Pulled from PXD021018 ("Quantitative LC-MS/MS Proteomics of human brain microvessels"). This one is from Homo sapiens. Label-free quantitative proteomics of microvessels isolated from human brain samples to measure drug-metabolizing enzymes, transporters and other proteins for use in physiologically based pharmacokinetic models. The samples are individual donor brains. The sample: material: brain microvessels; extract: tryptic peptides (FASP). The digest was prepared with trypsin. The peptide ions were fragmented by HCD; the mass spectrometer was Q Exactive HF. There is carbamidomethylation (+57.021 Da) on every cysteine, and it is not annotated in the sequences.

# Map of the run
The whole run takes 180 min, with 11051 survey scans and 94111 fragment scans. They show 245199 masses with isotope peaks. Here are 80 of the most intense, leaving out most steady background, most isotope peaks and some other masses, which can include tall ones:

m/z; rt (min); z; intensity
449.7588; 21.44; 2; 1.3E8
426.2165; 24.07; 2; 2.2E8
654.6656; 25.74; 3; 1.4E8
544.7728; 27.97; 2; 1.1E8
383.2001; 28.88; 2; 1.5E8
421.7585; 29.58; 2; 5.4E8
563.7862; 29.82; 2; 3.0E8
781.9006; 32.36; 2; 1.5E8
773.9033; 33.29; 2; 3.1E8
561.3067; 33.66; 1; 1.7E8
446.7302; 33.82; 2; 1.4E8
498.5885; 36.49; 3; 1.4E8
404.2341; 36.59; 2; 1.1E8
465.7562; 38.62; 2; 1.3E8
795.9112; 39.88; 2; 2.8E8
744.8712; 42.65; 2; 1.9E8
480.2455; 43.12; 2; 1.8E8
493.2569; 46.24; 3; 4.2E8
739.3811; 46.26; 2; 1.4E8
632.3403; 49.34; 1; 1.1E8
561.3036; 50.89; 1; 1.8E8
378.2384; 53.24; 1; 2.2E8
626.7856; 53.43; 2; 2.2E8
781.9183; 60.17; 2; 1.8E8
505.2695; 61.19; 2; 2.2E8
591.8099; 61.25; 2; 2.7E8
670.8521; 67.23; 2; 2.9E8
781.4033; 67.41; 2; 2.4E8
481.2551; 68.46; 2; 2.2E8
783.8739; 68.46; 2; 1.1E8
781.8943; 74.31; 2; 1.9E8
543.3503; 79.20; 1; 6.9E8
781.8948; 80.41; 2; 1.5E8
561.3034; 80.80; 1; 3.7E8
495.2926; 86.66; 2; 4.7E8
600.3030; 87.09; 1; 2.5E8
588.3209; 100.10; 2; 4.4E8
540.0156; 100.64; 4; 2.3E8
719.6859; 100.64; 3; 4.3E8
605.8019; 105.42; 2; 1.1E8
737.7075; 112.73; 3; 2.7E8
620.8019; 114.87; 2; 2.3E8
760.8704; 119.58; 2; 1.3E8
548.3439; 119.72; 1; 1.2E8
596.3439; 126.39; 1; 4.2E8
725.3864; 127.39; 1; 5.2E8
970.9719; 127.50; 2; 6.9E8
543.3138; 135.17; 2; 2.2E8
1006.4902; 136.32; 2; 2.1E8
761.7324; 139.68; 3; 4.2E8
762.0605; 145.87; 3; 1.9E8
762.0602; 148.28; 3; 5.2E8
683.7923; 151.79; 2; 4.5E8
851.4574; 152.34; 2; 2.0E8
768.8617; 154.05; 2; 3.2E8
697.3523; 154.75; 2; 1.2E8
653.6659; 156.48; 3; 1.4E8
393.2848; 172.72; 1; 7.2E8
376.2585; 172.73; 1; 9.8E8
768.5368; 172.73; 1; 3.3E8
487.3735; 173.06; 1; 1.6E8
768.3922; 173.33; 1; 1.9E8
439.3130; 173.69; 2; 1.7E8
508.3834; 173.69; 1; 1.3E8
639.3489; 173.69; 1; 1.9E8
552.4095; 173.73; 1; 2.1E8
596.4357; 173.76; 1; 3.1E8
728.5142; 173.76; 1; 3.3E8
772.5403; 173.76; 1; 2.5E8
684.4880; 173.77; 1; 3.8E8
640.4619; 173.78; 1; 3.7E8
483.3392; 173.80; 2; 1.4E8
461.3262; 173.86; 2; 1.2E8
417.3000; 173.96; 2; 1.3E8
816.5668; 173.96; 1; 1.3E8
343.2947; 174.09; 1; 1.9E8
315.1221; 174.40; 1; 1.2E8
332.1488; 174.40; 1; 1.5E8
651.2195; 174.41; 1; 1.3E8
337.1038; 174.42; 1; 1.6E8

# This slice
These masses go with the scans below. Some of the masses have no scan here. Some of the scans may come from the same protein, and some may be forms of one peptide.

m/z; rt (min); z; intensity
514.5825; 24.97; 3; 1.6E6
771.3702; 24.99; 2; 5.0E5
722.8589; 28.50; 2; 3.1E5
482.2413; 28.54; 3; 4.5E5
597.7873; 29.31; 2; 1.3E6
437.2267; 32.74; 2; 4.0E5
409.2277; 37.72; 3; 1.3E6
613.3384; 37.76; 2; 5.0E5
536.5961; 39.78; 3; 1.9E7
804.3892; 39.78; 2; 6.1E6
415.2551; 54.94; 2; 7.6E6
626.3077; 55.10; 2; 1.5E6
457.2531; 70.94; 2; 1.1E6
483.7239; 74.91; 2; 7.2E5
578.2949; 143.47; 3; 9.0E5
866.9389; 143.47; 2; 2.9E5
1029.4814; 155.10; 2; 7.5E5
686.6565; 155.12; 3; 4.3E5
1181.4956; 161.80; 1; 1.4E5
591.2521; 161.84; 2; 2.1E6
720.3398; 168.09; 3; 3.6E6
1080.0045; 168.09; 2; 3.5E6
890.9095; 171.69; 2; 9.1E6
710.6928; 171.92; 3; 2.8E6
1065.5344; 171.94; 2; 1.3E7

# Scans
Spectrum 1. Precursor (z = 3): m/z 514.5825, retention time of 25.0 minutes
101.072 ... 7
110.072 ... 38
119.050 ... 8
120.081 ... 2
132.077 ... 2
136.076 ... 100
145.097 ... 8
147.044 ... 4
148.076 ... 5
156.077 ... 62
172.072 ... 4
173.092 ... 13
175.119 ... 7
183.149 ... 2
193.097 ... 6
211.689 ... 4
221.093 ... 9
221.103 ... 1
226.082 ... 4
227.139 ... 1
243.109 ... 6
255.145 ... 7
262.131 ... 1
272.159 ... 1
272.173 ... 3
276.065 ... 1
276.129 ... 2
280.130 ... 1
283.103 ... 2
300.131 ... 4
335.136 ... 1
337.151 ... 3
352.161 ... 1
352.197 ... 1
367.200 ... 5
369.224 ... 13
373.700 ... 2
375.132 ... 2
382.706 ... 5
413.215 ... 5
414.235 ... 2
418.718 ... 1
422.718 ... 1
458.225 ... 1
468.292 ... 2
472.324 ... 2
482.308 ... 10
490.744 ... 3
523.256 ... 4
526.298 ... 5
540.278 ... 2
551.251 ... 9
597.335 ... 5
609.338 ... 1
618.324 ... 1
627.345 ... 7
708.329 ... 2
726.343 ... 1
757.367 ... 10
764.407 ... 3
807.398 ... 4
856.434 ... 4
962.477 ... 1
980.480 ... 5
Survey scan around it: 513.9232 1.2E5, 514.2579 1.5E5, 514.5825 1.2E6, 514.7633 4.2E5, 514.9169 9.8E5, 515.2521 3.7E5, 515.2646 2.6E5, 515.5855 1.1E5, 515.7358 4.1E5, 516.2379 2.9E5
Fragment ions: y1 (156.077), y2 (255.145), y4 (413.215), y5 (526.298), y6 (627.345), y7 (764.407), y7(2+) (382.706), y9 (980.480), y9(2+) (490.744), y10(2+) (540.278), b2 (221.093), b3 (335.136), y6-18 (609.338), y7-18(2+) (373.700), y9-18 (962.477), a2 (193.097), int GN (172.072), int NQ (243.109), int TLG (272.159), int GNQ (300.131), int HTL (352.197), Q immonium (101.072), H immonium (110.072), Y immonium (136.076)
Putative peptide: YGNQVSEHTLGTVH
Reliability: 0.99
Source protein: Amine oxidase [copper-containing] 3 (AOC3, Q16853)

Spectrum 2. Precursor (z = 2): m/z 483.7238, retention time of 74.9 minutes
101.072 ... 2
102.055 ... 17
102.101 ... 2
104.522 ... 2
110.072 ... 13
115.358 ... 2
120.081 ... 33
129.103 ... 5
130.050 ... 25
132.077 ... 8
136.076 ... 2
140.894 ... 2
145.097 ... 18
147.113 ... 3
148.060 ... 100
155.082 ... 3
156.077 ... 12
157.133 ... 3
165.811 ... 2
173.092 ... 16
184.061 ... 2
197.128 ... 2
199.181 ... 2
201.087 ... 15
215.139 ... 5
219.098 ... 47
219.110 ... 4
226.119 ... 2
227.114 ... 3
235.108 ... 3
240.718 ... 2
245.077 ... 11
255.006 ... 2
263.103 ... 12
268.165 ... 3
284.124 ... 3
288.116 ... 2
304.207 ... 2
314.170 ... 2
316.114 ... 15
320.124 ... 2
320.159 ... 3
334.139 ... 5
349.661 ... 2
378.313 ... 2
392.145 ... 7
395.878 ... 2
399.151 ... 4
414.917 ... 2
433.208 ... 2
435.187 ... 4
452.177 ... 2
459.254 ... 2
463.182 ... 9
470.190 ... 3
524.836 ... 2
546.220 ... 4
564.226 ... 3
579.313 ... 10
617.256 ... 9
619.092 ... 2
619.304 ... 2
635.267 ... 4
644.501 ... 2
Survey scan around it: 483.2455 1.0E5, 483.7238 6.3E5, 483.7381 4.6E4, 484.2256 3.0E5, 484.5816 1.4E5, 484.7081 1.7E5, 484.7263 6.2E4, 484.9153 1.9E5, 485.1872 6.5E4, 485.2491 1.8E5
Fragment ions: y1 (148.060), y2 (219.098), b2 (173.092), b3 (320.159), b4 (435.187), b5 (564.226), b6 (635.267), y1-18 (130.050), y2-18 (201.087), y3-18 (314.170), b2-18 (155.082), b5-18 (546.220), b6-18 (617.256), a2 (145.097), int FD-28 (235.108), int DE (245.077), int FD (263.103), int DEA (316.114), int AFD (334.139), int FDE (392.145), int AFDE (463.182), E immonium (102.055), F immonium (120.081)
Putative peptide: TAFDEAIAE
Reliability: 0.99
Source protein: 14-3-3 protein beta/alpha (YWHAB, P31946) (or a close relative)

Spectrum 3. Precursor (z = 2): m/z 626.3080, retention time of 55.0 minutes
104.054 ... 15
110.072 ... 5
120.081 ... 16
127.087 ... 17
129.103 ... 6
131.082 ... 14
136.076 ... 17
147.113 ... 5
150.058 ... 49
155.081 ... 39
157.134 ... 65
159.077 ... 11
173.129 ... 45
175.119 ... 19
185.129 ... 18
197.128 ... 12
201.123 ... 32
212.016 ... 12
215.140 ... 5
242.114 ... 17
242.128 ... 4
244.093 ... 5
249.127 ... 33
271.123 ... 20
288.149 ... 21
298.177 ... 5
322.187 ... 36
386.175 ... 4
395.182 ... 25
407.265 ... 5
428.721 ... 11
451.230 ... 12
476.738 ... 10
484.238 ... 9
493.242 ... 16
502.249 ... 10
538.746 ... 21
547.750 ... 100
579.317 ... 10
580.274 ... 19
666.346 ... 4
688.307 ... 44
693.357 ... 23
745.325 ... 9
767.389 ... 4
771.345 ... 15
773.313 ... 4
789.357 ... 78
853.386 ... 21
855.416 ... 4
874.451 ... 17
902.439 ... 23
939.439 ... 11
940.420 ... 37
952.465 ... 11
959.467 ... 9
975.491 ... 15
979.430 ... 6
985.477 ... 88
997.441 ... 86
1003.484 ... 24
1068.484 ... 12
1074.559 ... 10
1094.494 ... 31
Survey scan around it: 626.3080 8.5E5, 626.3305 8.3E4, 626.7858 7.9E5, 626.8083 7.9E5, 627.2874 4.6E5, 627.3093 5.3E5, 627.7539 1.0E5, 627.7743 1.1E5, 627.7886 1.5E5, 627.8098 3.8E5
Fragment ions: y1 (150.058), y2 (249.127), b2 (288.149), b6 (688.307), b7 (789.357), b7(2+) (395.182), b8 (902.439), b9 (1003.484), b9(2+) (502.249), b2-17 (271.123), b7-18 (771.345), b7-18(2+) (386.175), b9-18 (985.477), b9-18(2+) (493.242), a8 (874.451), a9 (975.491), M immonium (104.054)
Putative peptide: MRPSTDTITVM
Reliability: 0.99
Source protein: Complement C4-A (C4A, P0C0L4) (or a close relative)

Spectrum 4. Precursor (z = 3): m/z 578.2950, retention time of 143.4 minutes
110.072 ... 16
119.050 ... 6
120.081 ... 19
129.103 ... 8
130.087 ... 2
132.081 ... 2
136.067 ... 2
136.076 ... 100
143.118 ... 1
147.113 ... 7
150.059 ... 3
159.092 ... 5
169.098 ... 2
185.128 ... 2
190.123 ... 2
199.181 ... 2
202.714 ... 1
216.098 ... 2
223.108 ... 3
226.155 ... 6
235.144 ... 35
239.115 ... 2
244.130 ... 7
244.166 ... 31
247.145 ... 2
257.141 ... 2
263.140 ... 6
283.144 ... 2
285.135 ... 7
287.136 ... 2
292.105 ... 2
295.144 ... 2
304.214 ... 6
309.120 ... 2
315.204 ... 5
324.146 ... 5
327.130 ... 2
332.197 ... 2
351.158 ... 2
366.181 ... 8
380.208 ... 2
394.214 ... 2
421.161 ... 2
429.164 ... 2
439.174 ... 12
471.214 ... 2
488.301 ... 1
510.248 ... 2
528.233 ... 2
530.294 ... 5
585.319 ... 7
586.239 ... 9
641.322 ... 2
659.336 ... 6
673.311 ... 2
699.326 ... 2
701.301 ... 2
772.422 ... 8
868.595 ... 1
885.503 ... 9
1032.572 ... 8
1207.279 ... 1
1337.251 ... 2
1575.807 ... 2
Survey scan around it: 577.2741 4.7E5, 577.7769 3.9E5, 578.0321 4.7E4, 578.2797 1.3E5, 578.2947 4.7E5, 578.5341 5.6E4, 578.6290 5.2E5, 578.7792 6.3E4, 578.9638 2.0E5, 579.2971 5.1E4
Fragment ions: y1 (147.113), y2 (244.166), y3 (315.204), y5 (530.294), y6 (659.336), y7 (772.422), y8 (885.503), y9 (1032.572), y10(2+) (585.319), b2 (263.140), b5 (701.301), b5(2+) (351.158), y1-18 (129.103), y1-17 (130.087), y2-18 (226.155), y6-18 (641.322), a2 (235.144), a5 (673.311), int AP (169.098), int SQ (216.098), int HF-28 (257.141), int HF (285.135), int SQA (287.136), int WH (324.146), int DWH (439.174), int WHF (471.214), int DWHF (586.239), H immonium (110.072), F immonium (120.081), Y immonium (136.076), W immonium (159.092)
Putative peptide: YVDWHFLLESQAPK
Reliability: 0.99
Source protein: Amine oxidase [copper-containing] 3 (AOC3, Q16853)

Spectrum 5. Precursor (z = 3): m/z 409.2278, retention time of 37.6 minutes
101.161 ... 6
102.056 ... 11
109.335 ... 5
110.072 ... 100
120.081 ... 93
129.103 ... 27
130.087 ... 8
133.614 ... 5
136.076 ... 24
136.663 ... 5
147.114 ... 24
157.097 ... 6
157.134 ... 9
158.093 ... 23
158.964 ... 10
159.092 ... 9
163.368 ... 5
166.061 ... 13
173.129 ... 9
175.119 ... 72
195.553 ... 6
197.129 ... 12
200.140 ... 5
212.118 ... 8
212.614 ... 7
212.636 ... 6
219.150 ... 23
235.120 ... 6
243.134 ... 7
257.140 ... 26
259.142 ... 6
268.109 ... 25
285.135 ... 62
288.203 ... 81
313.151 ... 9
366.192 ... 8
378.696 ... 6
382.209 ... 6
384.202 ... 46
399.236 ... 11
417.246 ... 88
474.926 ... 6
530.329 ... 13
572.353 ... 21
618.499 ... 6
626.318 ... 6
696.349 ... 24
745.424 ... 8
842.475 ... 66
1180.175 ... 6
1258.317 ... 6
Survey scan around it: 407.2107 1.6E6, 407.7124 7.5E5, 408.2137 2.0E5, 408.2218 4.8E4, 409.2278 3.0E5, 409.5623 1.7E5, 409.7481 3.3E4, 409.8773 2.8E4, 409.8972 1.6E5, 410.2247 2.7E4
Fragment ions: y1 (175.119), y2 (288.203), y3 (417.246), y4 (530.329), y7 (745.424), y8 (842.475), b3 (384.202), b7 (696.349), y1-17 (158.093), y3-18 (399.236), b3-18 (366.192), a2 (219.150), int HP (235.120), int IE (243.134), int FH-28 (257.140), int FH (285.135), int PSGA (313.151), E immonium (102.056), H immonium (110.072), F immonium (120.081)
Putative peptide: VFHPSGAIEIR
Reliability: 0.99
Source protein: Amine oxidase [copper-containing] 3 (AOC3, Q16853)

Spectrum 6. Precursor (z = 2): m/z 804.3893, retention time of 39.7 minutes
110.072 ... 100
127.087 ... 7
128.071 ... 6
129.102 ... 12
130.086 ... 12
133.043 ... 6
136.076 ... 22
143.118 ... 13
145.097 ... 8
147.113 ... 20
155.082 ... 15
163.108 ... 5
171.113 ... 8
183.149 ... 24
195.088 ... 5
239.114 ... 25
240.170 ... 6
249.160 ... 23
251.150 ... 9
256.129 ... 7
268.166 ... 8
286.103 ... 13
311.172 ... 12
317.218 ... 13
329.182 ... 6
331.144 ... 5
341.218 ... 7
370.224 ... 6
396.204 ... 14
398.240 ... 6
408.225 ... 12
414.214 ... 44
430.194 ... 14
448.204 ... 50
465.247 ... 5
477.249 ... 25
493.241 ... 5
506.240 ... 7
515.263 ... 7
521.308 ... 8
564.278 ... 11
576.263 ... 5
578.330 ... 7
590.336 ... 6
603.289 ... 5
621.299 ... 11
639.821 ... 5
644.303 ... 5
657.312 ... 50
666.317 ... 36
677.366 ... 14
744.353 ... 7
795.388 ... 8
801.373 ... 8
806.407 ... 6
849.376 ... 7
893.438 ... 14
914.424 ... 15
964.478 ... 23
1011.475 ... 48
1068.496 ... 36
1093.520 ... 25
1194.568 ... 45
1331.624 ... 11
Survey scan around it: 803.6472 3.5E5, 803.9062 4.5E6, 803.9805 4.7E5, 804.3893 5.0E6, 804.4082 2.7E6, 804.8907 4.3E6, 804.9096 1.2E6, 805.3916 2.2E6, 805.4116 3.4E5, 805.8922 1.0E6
Fragment ions: y1 (147.113), y3 (317.218), y4 (477.249), y5 (590.336), y6 (677.366), y7 (806.407), y8 (893.438), y9 (964.478), y10 (1093.520), y11 (1194.568), y12 (1331.624), y12(2+) (666.317), b3 (414.214), b4 (515.263), b5 (644.303), y1-18 (129.102), y1-17 (130.086), y12-18(2+) (657.312), b3-18 (396.204), a2 (249.160), precursor-18(2+) (795.388), int GL-28 (143.118), int GL (171.113), int HT (239.114), int IH (251.150), int LCG (331.144), H immonium (110.072), C(cam) immonium (133.043), Y immonium (136.076)
Putative peptide: YIHTEASESLCGLK
Reliability: 0.99
Source protein: Metalloproteinase inhibitor 3 (TIMP3, P35625)

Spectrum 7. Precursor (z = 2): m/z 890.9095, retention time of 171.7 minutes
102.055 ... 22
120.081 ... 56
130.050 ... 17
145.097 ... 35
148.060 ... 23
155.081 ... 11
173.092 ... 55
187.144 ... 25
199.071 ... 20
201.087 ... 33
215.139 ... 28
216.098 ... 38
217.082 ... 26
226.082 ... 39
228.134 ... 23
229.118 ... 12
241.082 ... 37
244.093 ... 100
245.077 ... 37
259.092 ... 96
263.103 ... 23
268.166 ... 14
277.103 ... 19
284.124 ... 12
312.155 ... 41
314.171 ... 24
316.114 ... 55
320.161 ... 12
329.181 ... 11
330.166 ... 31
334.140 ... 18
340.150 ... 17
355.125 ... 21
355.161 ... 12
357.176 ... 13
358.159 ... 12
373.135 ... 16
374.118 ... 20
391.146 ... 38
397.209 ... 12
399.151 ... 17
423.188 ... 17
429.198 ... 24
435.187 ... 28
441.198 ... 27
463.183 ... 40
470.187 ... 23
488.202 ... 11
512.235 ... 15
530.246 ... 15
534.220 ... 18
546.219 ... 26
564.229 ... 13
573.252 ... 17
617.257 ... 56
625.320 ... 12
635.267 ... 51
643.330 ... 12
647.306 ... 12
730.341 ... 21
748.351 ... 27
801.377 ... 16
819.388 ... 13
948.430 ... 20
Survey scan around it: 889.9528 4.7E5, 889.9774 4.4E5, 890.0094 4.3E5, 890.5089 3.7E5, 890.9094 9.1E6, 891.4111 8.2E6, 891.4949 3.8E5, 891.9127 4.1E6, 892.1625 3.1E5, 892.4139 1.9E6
Against scan 2, the neutral mass is about 814.37 Da heavier. Shared peaks include that scan's b2, b3, b4, b5, b6 and y1.
Fragment ions: y1 (148.060), y2 (277.103), y3 (391.146), b2 (173.092), b3 (320.161), b4 (435.187), b5 (564.229), b6 (635.267), b7 (748.351), b8 (819.388), b9 (948.430), y1-18 (130.050), y2-18 (259.092), y3-18 (373.135), y3-17 (374.118), b2-18 (155.081), b5-18 (546.219), b6-18 (617.257), b7-18 (730.341), b8-18 (801.377), a2 (145.097), int LDT-18 (312.155), int EAI (314.171), int DEA (316.114), int TLN (329.181), int LDT (330.166), int AFD (334.140), int ELD-18 (340.150), int LNE (357.176), int ELD (358.159), int DEAI (429.198), int AFDE (463.183), E immonium (102.055), F immonium (120.081)
Putative peptide: TAFDEAIAELDTLNEE
Reliability: 0.99
Source protein: 14-3-3 protein beta/alpha (YWHAB, P31946)

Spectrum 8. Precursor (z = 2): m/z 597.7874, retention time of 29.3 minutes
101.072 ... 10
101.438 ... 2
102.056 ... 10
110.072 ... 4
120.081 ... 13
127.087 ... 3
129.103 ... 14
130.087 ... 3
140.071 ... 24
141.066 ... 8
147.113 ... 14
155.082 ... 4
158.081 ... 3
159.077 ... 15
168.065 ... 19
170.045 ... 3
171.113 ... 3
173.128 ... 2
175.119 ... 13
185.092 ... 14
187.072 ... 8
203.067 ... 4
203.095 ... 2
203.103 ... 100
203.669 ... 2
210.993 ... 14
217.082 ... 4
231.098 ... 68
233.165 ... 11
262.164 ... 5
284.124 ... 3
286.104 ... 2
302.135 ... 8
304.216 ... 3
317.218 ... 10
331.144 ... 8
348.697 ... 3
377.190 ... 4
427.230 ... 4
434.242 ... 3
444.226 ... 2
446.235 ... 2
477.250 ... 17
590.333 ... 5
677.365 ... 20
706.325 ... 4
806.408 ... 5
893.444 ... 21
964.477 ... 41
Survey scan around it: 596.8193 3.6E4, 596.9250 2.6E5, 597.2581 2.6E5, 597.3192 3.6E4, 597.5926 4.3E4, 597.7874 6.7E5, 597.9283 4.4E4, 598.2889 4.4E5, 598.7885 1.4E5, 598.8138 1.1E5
Against scan 6, this peptide measures about 413.20 Da lighter. Recurring here: scan 6's y1, y3, y4, y5, y6, y7, y8 and y9. Shifted by that mass: that scan's b5 to 231.098 (b2 here).
Fragment ions: y1 (147.113), y3 (317.218), y4 (477.250), y5 (590.333), y6 (677.365), y7 (806.408), y8 (893.444), y9 (964.477), b2 (231.098), b3 (302.135), y1-18 (129.103), y1-17 (130.087), b3-18 (284.124), a2 (203.103), int AS-18 (141.066), int AS (159.077), int GL (171.113), int SE (217.082), int LCG (331.144), int LCGL (444.226), E immonium (102.056)
Putative peptide: TEASESLCGLK
Reliability: 0.99
Source protein: Metalloproteinase inhibitor 3 (TIMP3, P35625)

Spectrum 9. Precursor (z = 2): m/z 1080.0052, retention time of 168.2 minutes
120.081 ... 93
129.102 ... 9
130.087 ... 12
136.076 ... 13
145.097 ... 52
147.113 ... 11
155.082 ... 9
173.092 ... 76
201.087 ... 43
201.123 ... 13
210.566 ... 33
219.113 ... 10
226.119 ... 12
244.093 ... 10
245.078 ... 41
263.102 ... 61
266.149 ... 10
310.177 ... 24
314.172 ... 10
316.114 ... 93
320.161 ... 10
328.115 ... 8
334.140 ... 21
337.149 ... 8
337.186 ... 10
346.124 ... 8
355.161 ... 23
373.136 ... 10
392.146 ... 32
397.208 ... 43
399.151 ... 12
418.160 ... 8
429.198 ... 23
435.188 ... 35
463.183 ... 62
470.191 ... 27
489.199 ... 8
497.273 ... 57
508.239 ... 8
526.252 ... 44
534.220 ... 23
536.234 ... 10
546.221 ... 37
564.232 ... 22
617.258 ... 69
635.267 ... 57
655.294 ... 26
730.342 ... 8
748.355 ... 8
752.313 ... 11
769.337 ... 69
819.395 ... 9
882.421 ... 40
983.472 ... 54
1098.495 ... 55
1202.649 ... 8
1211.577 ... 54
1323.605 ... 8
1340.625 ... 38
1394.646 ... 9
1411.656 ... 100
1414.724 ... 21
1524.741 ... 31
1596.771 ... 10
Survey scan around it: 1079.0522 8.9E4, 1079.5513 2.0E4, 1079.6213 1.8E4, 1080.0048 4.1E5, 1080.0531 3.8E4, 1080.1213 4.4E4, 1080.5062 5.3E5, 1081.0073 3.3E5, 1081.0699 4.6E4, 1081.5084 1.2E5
Against scan 7, this peptide measures about 378.19 Da heavier. The peaks in common include that scan's b2, b3, b4, b5, b6, b7 and b8. Moved by the same mass: scan 7's y1 to 526.252 (y4 here), y2 to 655.294 (y5 here), y3 to 769.337 (y6 here).
Fragment ions: y1 (147.113), y2 (310.177), y3 (397.208), y4 (526.252), y5 (655.294), y6 (769.337), y7 (882.421), y8 (983.472), y9 (1098.495), y10 (1211.577), y11 (1340.625), y12 (1411.656), y13 (1524.741), b2 (173.092), b3 (320.161), b4 (435.188), b5 (564.232), b6 (635.267), b7 (748.355), b8 (819.395), y1-18 (129.102), y1-17 (130.087), y4-18 (508.239), y6-17 (752.313), y11-17 (1323.605), y12-17 (1394.646), b2-18 (155.082), b5-18 (546.221), b6-18 (617.258), b7-18 (730.342), a2 (145.097), a5 (536.234), int EA (201.087), int AF (219.113), int NE (244.093), int DE (245.078), int FD (263.102), int EAI (314.172), int DEA (316.114), int EES-18 (328.115), int AFD (334.140), int EES (346.124), int NEE (373.136), int FDE (392.146), int DEAI (429.198), int AFDE (463.183), F immonium (120.081), Y immonium (136.076)
Putative peptide: TAFDEAIAELDTLNEESYK
Reliability: 0.99
Source protein: 14-3-3 protein beta/alpha (YWHAB, P31946)

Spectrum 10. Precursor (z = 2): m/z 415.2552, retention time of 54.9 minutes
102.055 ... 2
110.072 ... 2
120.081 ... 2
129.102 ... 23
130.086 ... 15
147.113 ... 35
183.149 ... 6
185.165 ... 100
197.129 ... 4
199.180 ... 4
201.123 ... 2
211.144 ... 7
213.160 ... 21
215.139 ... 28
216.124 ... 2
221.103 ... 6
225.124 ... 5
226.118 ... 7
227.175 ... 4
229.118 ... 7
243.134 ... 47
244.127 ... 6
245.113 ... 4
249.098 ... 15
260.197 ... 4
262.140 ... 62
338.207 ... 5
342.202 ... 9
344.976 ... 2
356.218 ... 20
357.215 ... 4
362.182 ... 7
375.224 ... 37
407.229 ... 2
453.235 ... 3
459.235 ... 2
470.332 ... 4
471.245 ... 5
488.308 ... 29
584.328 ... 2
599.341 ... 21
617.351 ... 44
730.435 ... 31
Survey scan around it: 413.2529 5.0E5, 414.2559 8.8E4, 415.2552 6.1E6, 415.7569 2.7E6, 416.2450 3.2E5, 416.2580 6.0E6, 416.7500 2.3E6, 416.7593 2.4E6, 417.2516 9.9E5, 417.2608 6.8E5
Fragment ions: y1 (147.113), y2 (262.140), y3 (375.224), y4 (488.308), y5 (617.351), y6 (730.435), b2 (213.160), b3 (342.202), y1-18 (129.102), y1-17 (130.086), y2-18 (244.127), y2-17 (245.113), y3-18 (357.215), y5-18 (599.341), a2 (185.165), int LL-28 (199.180), int LD-28 (201.123), int LE-28 (215.139), int LE-18 (225.124), int LL (227.175), int LD (229.118), int LE (243.134), int LEL-18 (338.207), int LEL (356.218), int ELLD (471.245), E immonium (102.055)
Putative peptide: VLELLDK
Reliability: 0.99
Source protein: 14-3-3 protein beta/alpha (YWHAB, P31946) (or a close relative)

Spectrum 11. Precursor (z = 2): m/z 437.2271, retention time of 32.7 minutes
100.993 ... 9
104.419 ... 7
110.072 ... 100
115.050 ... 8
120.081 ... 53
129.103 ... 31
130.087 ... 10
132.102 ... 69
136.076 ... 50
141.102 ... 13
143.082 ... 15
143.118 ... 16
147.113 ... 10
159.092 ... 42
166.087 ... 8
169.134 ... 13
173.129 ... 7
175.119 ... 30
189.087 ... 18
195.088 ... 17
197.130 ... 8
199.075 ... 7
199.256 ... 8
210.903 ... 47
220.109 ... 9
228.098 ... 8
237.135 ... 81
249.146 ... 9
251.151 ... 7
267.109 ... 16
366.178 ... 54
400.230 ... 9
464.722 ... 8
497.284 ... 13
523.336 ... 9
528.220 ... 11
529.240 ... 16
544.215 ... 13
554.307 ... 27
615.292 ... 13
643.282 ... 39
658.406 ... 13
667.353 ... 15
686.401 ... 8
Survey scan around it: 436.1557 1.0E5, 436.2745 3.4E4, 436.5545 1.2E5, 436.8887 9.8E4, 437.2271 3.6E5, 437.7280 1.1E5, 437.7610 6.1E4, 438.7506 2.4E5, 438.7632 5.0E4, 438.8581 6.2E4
Fragment ions: y1 (132.102), b2 (237.135), b3 (366.178), b4 (529.240), b5 (643.282), a5 (615.292), int HE (267.109), int HEYN (544.215), H immonium (110.072), Y immonium (136.076)
Putative peptide: VHEYNVL
Reliability: 0.95
Source protein: Alpha-2-macroglobulin receptor-associated protein (LRPAP1, P30533)

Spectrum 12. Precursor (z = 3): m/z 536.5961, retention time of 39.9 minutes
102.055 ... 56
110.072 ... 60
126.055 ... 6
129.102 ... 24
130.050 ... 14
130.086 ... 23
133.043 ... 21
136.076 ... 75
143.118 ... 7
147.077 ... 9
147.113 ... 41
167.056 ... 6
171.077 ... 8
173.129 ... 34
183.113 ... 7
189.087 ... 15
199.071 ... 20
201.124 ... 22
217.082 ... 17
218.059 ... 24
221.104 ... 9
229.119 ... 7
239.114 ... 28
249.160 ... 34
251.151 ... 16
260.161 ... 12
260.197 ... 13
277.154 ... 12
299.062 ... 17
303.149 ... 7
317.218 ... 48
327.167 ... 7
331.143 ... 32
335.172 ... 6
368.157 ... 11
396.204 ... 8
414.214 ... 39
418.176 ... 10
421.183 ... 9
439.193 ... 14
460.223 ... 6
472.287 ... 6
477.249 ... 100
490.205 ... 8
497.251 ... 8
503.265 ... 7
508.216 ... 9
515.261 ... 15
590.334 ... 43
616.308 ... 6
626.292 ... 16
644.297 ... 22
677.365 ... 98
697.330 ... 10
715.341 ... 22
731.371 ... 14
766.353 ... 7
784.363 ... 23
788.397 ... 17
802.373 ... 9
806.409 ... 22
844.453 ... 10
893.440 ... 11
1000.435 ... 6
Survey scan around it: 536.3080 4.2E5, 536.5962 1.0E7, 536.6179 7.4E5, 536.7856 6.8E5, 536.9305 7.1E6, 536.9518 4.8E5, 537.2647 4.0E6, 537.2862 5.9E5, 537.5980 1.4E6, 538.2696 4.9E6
Same neutral mass as scan 6, at another charge and at about the same time. Recurring here: that scan's b4, y1, y3, y4, y5, y6, y7 and y8.
Fragment ions: y1 (147.113), y2 (260.197), y3 (317.218), y4 (477.249), y5 (590.334), y6 (677.365), y7 (806.409), y8 (893.440), b2 (277.154), b3 (414.214), b4 (515.261), b6 (715.341), b7 (802.373), y1-18 (129.102), y1-17 (130.086), y4-17 (460.223), y7-18 (788.397), b3-18 (396.204), b4-18 (497.251), b5-18 (626.292), b6-18 (697.330), b7-18 (784.363), b9-18 (1000.435), a2 (249.160), int SL-28 (173.129), int SL-18 (183.113), int SE-28 (189.087), int SE-18 (199.071), int SL (201.124), int SE (217.082), int CG (218.059), int HT-18 (221.104), int HT (239.114), int IH (251.151), int LCG (331.143), int HTE (368.157), int SLCG (418.176), int HTEA (439.193), E immonium (102.055), H immonium (110.072), C(cam) immonium (133.043), Y immonium (136.076)
Putative peptide: YIHTEASESLCGLK
Reliability: 0.99
Source protein: Metalloproteinase inhibitor 3 (TIMP3, P35625)

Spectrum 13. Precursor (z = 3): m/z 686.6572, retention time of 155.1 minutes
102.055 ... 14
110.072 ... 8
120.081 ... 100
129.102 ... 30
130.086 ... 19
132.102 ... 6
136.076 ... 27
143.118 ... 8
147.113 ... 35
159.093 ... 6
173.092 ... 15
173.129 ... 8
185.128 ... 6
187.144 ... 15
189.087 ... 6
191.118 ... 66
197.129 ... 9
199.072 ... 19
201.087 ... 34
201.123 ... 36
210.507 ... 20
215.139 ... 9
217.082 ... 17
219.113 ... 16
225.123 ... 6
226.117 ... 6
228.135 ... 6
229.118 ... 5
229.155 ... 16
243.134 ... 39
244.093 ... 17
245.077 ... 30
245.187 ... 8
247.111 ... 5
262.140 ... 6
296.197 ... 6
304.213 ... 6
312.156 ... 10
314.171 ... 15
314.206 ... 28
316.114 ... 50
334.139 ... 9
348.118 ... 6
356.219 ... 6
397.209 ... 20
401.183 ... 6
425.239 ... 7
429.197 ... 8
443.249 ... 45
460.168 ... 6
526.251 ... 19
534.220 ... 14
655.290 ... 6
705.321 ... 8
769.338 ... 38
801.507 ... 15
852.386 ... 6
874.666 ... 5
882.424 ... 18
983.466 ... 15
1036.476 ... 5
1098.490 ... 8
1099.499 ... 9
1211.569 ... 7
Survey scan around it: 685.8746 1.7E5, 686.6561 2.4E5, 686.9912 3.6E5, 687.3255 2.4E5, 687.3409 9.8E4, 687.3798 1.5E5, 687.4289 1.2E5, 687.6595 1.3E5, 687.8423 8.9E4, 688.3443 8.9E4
Against scan 9, this peptide measures about 101.05 Da lighter. The peaks in common include that scan's y3, y4, y5, y6, y7, y8, y9 and y10. Moved by the same mass: that scan's b3 to 219.113 (b2 here), b4 to 334.139 (b3 here), b6 to 534.220 (b5 here).
Fragment ions: y1 (147.113), y3 (397.209), y4 (526.251), y5 (655.290), y6 (769.338), y7 (882.424), y8 (983.466), y9 (1098.490), y10 (1211.569), b2 (219.113), b3 (334.139), b5 (534.220), y1-18 (129.102), y1-17 (130.086), a2 (191.118), int EAI (314.171), int DEA (316.114), int DEAI (429.197), int LDTL (443.249), int NEES (460.168), E immonium (102.055), F immonium (120.081), Y immonium (136.076), y9 M+1 (1099.499)
Putative peptide: AFDEAIAELDTLNEESYK
Reliability: 0.99
Source protein: 14-3-3 protein beta/alpha (YWHAB, P31946)

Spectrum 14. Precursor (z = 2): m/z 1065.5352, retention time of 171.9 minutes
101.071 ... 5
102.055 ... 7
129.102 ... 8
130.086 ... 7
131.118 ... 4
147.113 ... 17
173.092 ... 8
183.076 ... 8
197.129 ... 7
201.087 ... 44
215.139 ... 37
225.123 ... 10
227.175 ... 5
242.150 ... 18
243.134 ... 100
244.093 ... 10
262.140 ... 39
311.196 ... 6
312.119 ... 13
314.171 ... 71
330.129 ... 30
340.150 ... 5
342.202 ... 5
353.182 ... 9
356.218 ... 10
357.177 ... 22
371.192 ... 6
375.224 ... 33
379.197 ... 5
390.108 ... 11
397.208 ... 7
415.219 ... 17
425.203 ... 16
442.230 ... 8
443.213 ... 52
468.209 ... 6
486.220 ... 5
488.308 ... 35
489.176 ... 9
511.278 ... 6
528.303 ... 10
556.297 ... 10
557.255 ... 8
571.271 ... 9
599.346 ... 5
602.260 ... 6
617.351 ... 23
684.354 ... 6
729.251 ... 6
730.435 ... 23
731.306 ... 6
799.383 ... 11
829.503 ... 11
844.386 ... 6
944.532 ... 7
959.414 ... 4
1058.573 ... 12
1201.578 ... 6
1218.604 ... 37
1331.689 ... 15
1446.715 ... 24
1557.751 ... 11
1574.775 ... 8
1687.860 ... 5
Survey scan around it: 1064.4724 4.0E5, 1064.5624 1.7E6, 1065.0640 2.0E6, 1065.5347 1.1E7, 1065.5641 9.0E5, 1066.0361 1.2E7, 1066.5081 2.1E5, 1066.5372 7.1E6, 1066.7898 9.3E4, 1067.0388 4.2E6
Relative to scan 10, the neutral mass is about 1300.56 Da heavier. Shared peaks include scan 10's y1, y2, y3, y4, y5 and y6.
Fragment ions: y1 (147.113), y2 (262.140), y3 (375.224), y4 (488.308), y5 (617.351), y6 (730.435), y7 (829.503), y8 (944.532), y9 (1058.573), y10 (1218.604), y11 (1331.689), y12 (1446.715), y13 (1574.775), y14 (1687.860), b2 (243.134), b3 (314.171), b4 (443.213), b5 (556.297), b6 (684.354), b7 (799.383), y1-18 (129.102), y1-17 (130.086), y5-18 (599.346), y10-17 (1201.578), y13-17 (1557.751), b2-18 (225.123), b4-18 (425.203), a2 (215.139), a4 (415.219), a5 (528.303), int EA-28 (173.092), int EA-18 (183.076), int EA (201.087), int LL (227.175), int LQ (242.150), int QD (244.093), int EAE-18 (312.119), int EAE (330.129), int VLE (342.202), int ELQ-18 (353.182), int LEL (356.218), int LQD (357.177), int ELQ (371.192), int CND (390.108), int AELQ (442.230), int ELQD (486.220), int CNDV (489.176), Q immonium (101.071), E immonium (102.055)
Putative peptide: IEAELQDICNDVLELLDK
Reliability: 0.99
Source protein: 14-3-3 protein beta/alpha (YWHAB, P31946)

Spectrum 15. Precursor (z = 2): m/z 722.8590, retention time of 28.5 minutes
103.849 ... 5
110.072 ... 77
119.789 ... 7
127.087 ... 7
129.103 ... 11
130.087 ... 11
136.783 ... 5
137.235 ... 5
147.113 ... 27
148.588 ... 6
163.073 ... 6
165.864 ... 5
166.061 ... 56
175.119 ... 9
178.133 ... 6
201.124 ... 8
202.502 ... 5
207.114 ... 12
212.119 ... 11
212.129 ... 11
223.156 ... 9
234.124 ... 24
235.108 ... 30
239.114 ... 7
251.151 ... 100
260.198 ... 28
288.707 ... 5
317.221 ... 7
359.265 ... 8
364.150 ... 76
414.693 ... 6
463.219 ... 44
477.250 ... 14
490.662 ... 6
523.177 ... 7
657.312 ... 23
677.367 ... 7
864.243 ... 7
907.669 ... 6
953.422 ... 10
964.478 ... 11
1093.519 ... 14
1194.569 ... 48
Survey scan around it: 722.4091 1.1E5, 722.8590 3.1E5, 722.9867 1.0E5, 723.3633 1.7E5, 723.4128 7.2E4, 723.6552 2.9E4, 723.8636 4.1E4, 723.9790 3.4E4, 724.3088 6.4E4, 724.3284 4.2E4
Relative to scan 6, this peptide measures about 163.06 Da lighter. Shared peaks include that scan's y1, y3, y4, y6, y9, y10 and y11. Shifted by that mass: scan 6's b3 to 251.151 (b2 here).
Fragment ions: y1 (147.113), y2 (260.198), y3 (317.221), y4 (477.250), y6 (677.367), y9 (964.478), y10 (1093.519), y11 (1194.569), b2 (251.151), y1-18 (129.103), y1-17 (130.087), y12-18(2+) (657.312), a2 (223.156), int SL (201.124), int HT (239.114), H immonium (110.072)
Putative peptide: IHTEASESLCGLK
Reliability: 0.99
Source protein: Metalloproteinase inhibitor 3 (TIMP3, P35625)

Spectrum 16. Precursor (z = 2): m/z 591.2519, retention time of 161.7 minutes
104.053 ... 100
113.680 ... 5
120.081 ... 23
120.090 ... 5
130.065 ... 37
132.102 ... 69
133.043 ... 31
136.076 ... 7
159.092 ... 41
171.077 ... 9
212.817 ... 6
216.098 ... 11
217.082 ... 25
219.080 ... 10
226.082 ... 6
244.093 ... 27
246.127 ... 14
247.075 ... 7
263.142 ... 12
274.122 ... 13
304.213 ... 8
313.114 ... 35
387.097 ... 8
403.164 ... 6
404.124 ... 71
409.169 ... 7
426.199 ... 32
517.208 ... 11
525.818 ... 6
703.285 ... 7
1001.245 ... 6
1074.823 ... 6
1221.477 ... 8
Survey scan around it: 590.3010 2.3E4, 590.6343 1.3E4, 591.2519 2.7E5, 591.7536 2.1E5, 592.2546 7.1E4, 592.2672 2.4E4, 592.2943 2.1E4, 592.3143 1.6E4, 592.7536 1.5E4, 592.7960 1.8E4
Fragment ions: y1 (132.102), y2 (263.142), b2 (244.093), b3 (404.124), b4 (517.208), b5 (703.285), b2-18 (226.082), b3-17 (387.097), a2 (216.098), int TD (217.082), int DM-28 (219.080), int CL-28 (246.127), int DM (247.075), int CL (274.122), int ECL (403.164), M immonium (104.053), C(cam) immonium (133.043), W immonium (159.092)
Putative peptide: NECLWTDML
Reliability: 0.99
Source protein: Metalloproteinase inhibitor 3 (TIMP3, P35625)

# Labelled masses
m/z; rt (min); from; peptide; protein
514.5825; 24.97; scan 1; YGNQVSEHTLGTVH; AOC3
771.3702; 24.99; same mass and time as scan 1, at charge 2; YGNQVSEHTLGTVH; AOC3
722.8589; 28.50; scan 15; IHTEASESLCGLK; TIMP3
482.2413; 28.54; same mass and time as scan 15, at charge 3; IHTEASESLCGLK; TIMP3
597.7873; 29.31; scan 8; TEASESLCGLK; TIMP3
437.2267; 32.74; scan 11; VHEYNVL; LRPAP1
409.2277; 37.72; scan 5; VFHPSGAIEIR; AOC3
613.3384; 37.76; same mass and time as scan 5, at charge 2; VFHPSGAIEIR; AOC3
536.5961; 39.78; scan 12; YIHTEASESLCGLK; TIMP3
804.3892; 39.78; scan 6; YIHTEASESLCGLK; TIMP3
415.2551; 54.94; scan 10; VLELLDK; YWHAB (or a close relative)
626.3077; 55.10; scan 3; MRPSTDTITVM; C4A (or a close relative)
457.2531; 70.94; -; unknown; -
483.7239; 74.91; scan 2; TAFDEAIAE; YWHAB (or a close relative)
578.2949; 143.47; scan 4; YVDWHFLLESQAPK; AOC3
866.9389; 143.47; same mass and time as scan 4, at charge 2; YVDWHFLLESQAPK; AOC3
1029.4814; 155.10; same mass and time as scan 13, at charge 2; AFDEAIAELDTLNEESYK; YWHAB
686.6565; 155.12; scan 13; AFDEAIAELDTLNEESYK; YWHAB
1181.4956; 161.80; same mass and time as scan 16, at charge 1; NECLWTDML; TIMP3
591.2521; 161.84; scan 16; NECLWTDML; TIMP3
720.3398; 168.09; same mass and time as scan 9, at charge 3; TAFDEAIAELDTLNEESYK; YWHAB
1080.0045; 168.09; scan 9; TAFDEAIAELDTLNEESYK; YWHAB
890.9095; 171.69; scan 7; TAFDEAIAELDTLNEE; YWHAB
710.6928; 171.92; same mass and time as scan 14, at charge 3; IEAELQDICNDVLELLDK; YWHAB
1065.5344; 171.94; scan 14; IEAELQDICNDVLELLDK; YWHAB

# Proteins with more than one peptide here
- Scans 1, 4 and 5: 3 peptides of Amine oxidase [copper-containing] 3 (AOC3, Q16853). These scans cover residues 410-423, 478-488 and 507-520 of its 763 residues.
- Scans 2, 7, 9, 10, 13 and 14: 6 peptides of 14-3-3 protein beta/alpha (YWHAB, P31946). These scans cover residues 88-105 and 196-214 of its 246 residues. 2 of the peptides could also come from a close relative.
- Scans 6, 8, 12, 15 and 16: 4 peptides of Metalloproteinase inhibitor 3 (TIMP3, P35625). These scans cover residues 81-94 and 161-169 of its 211 residues.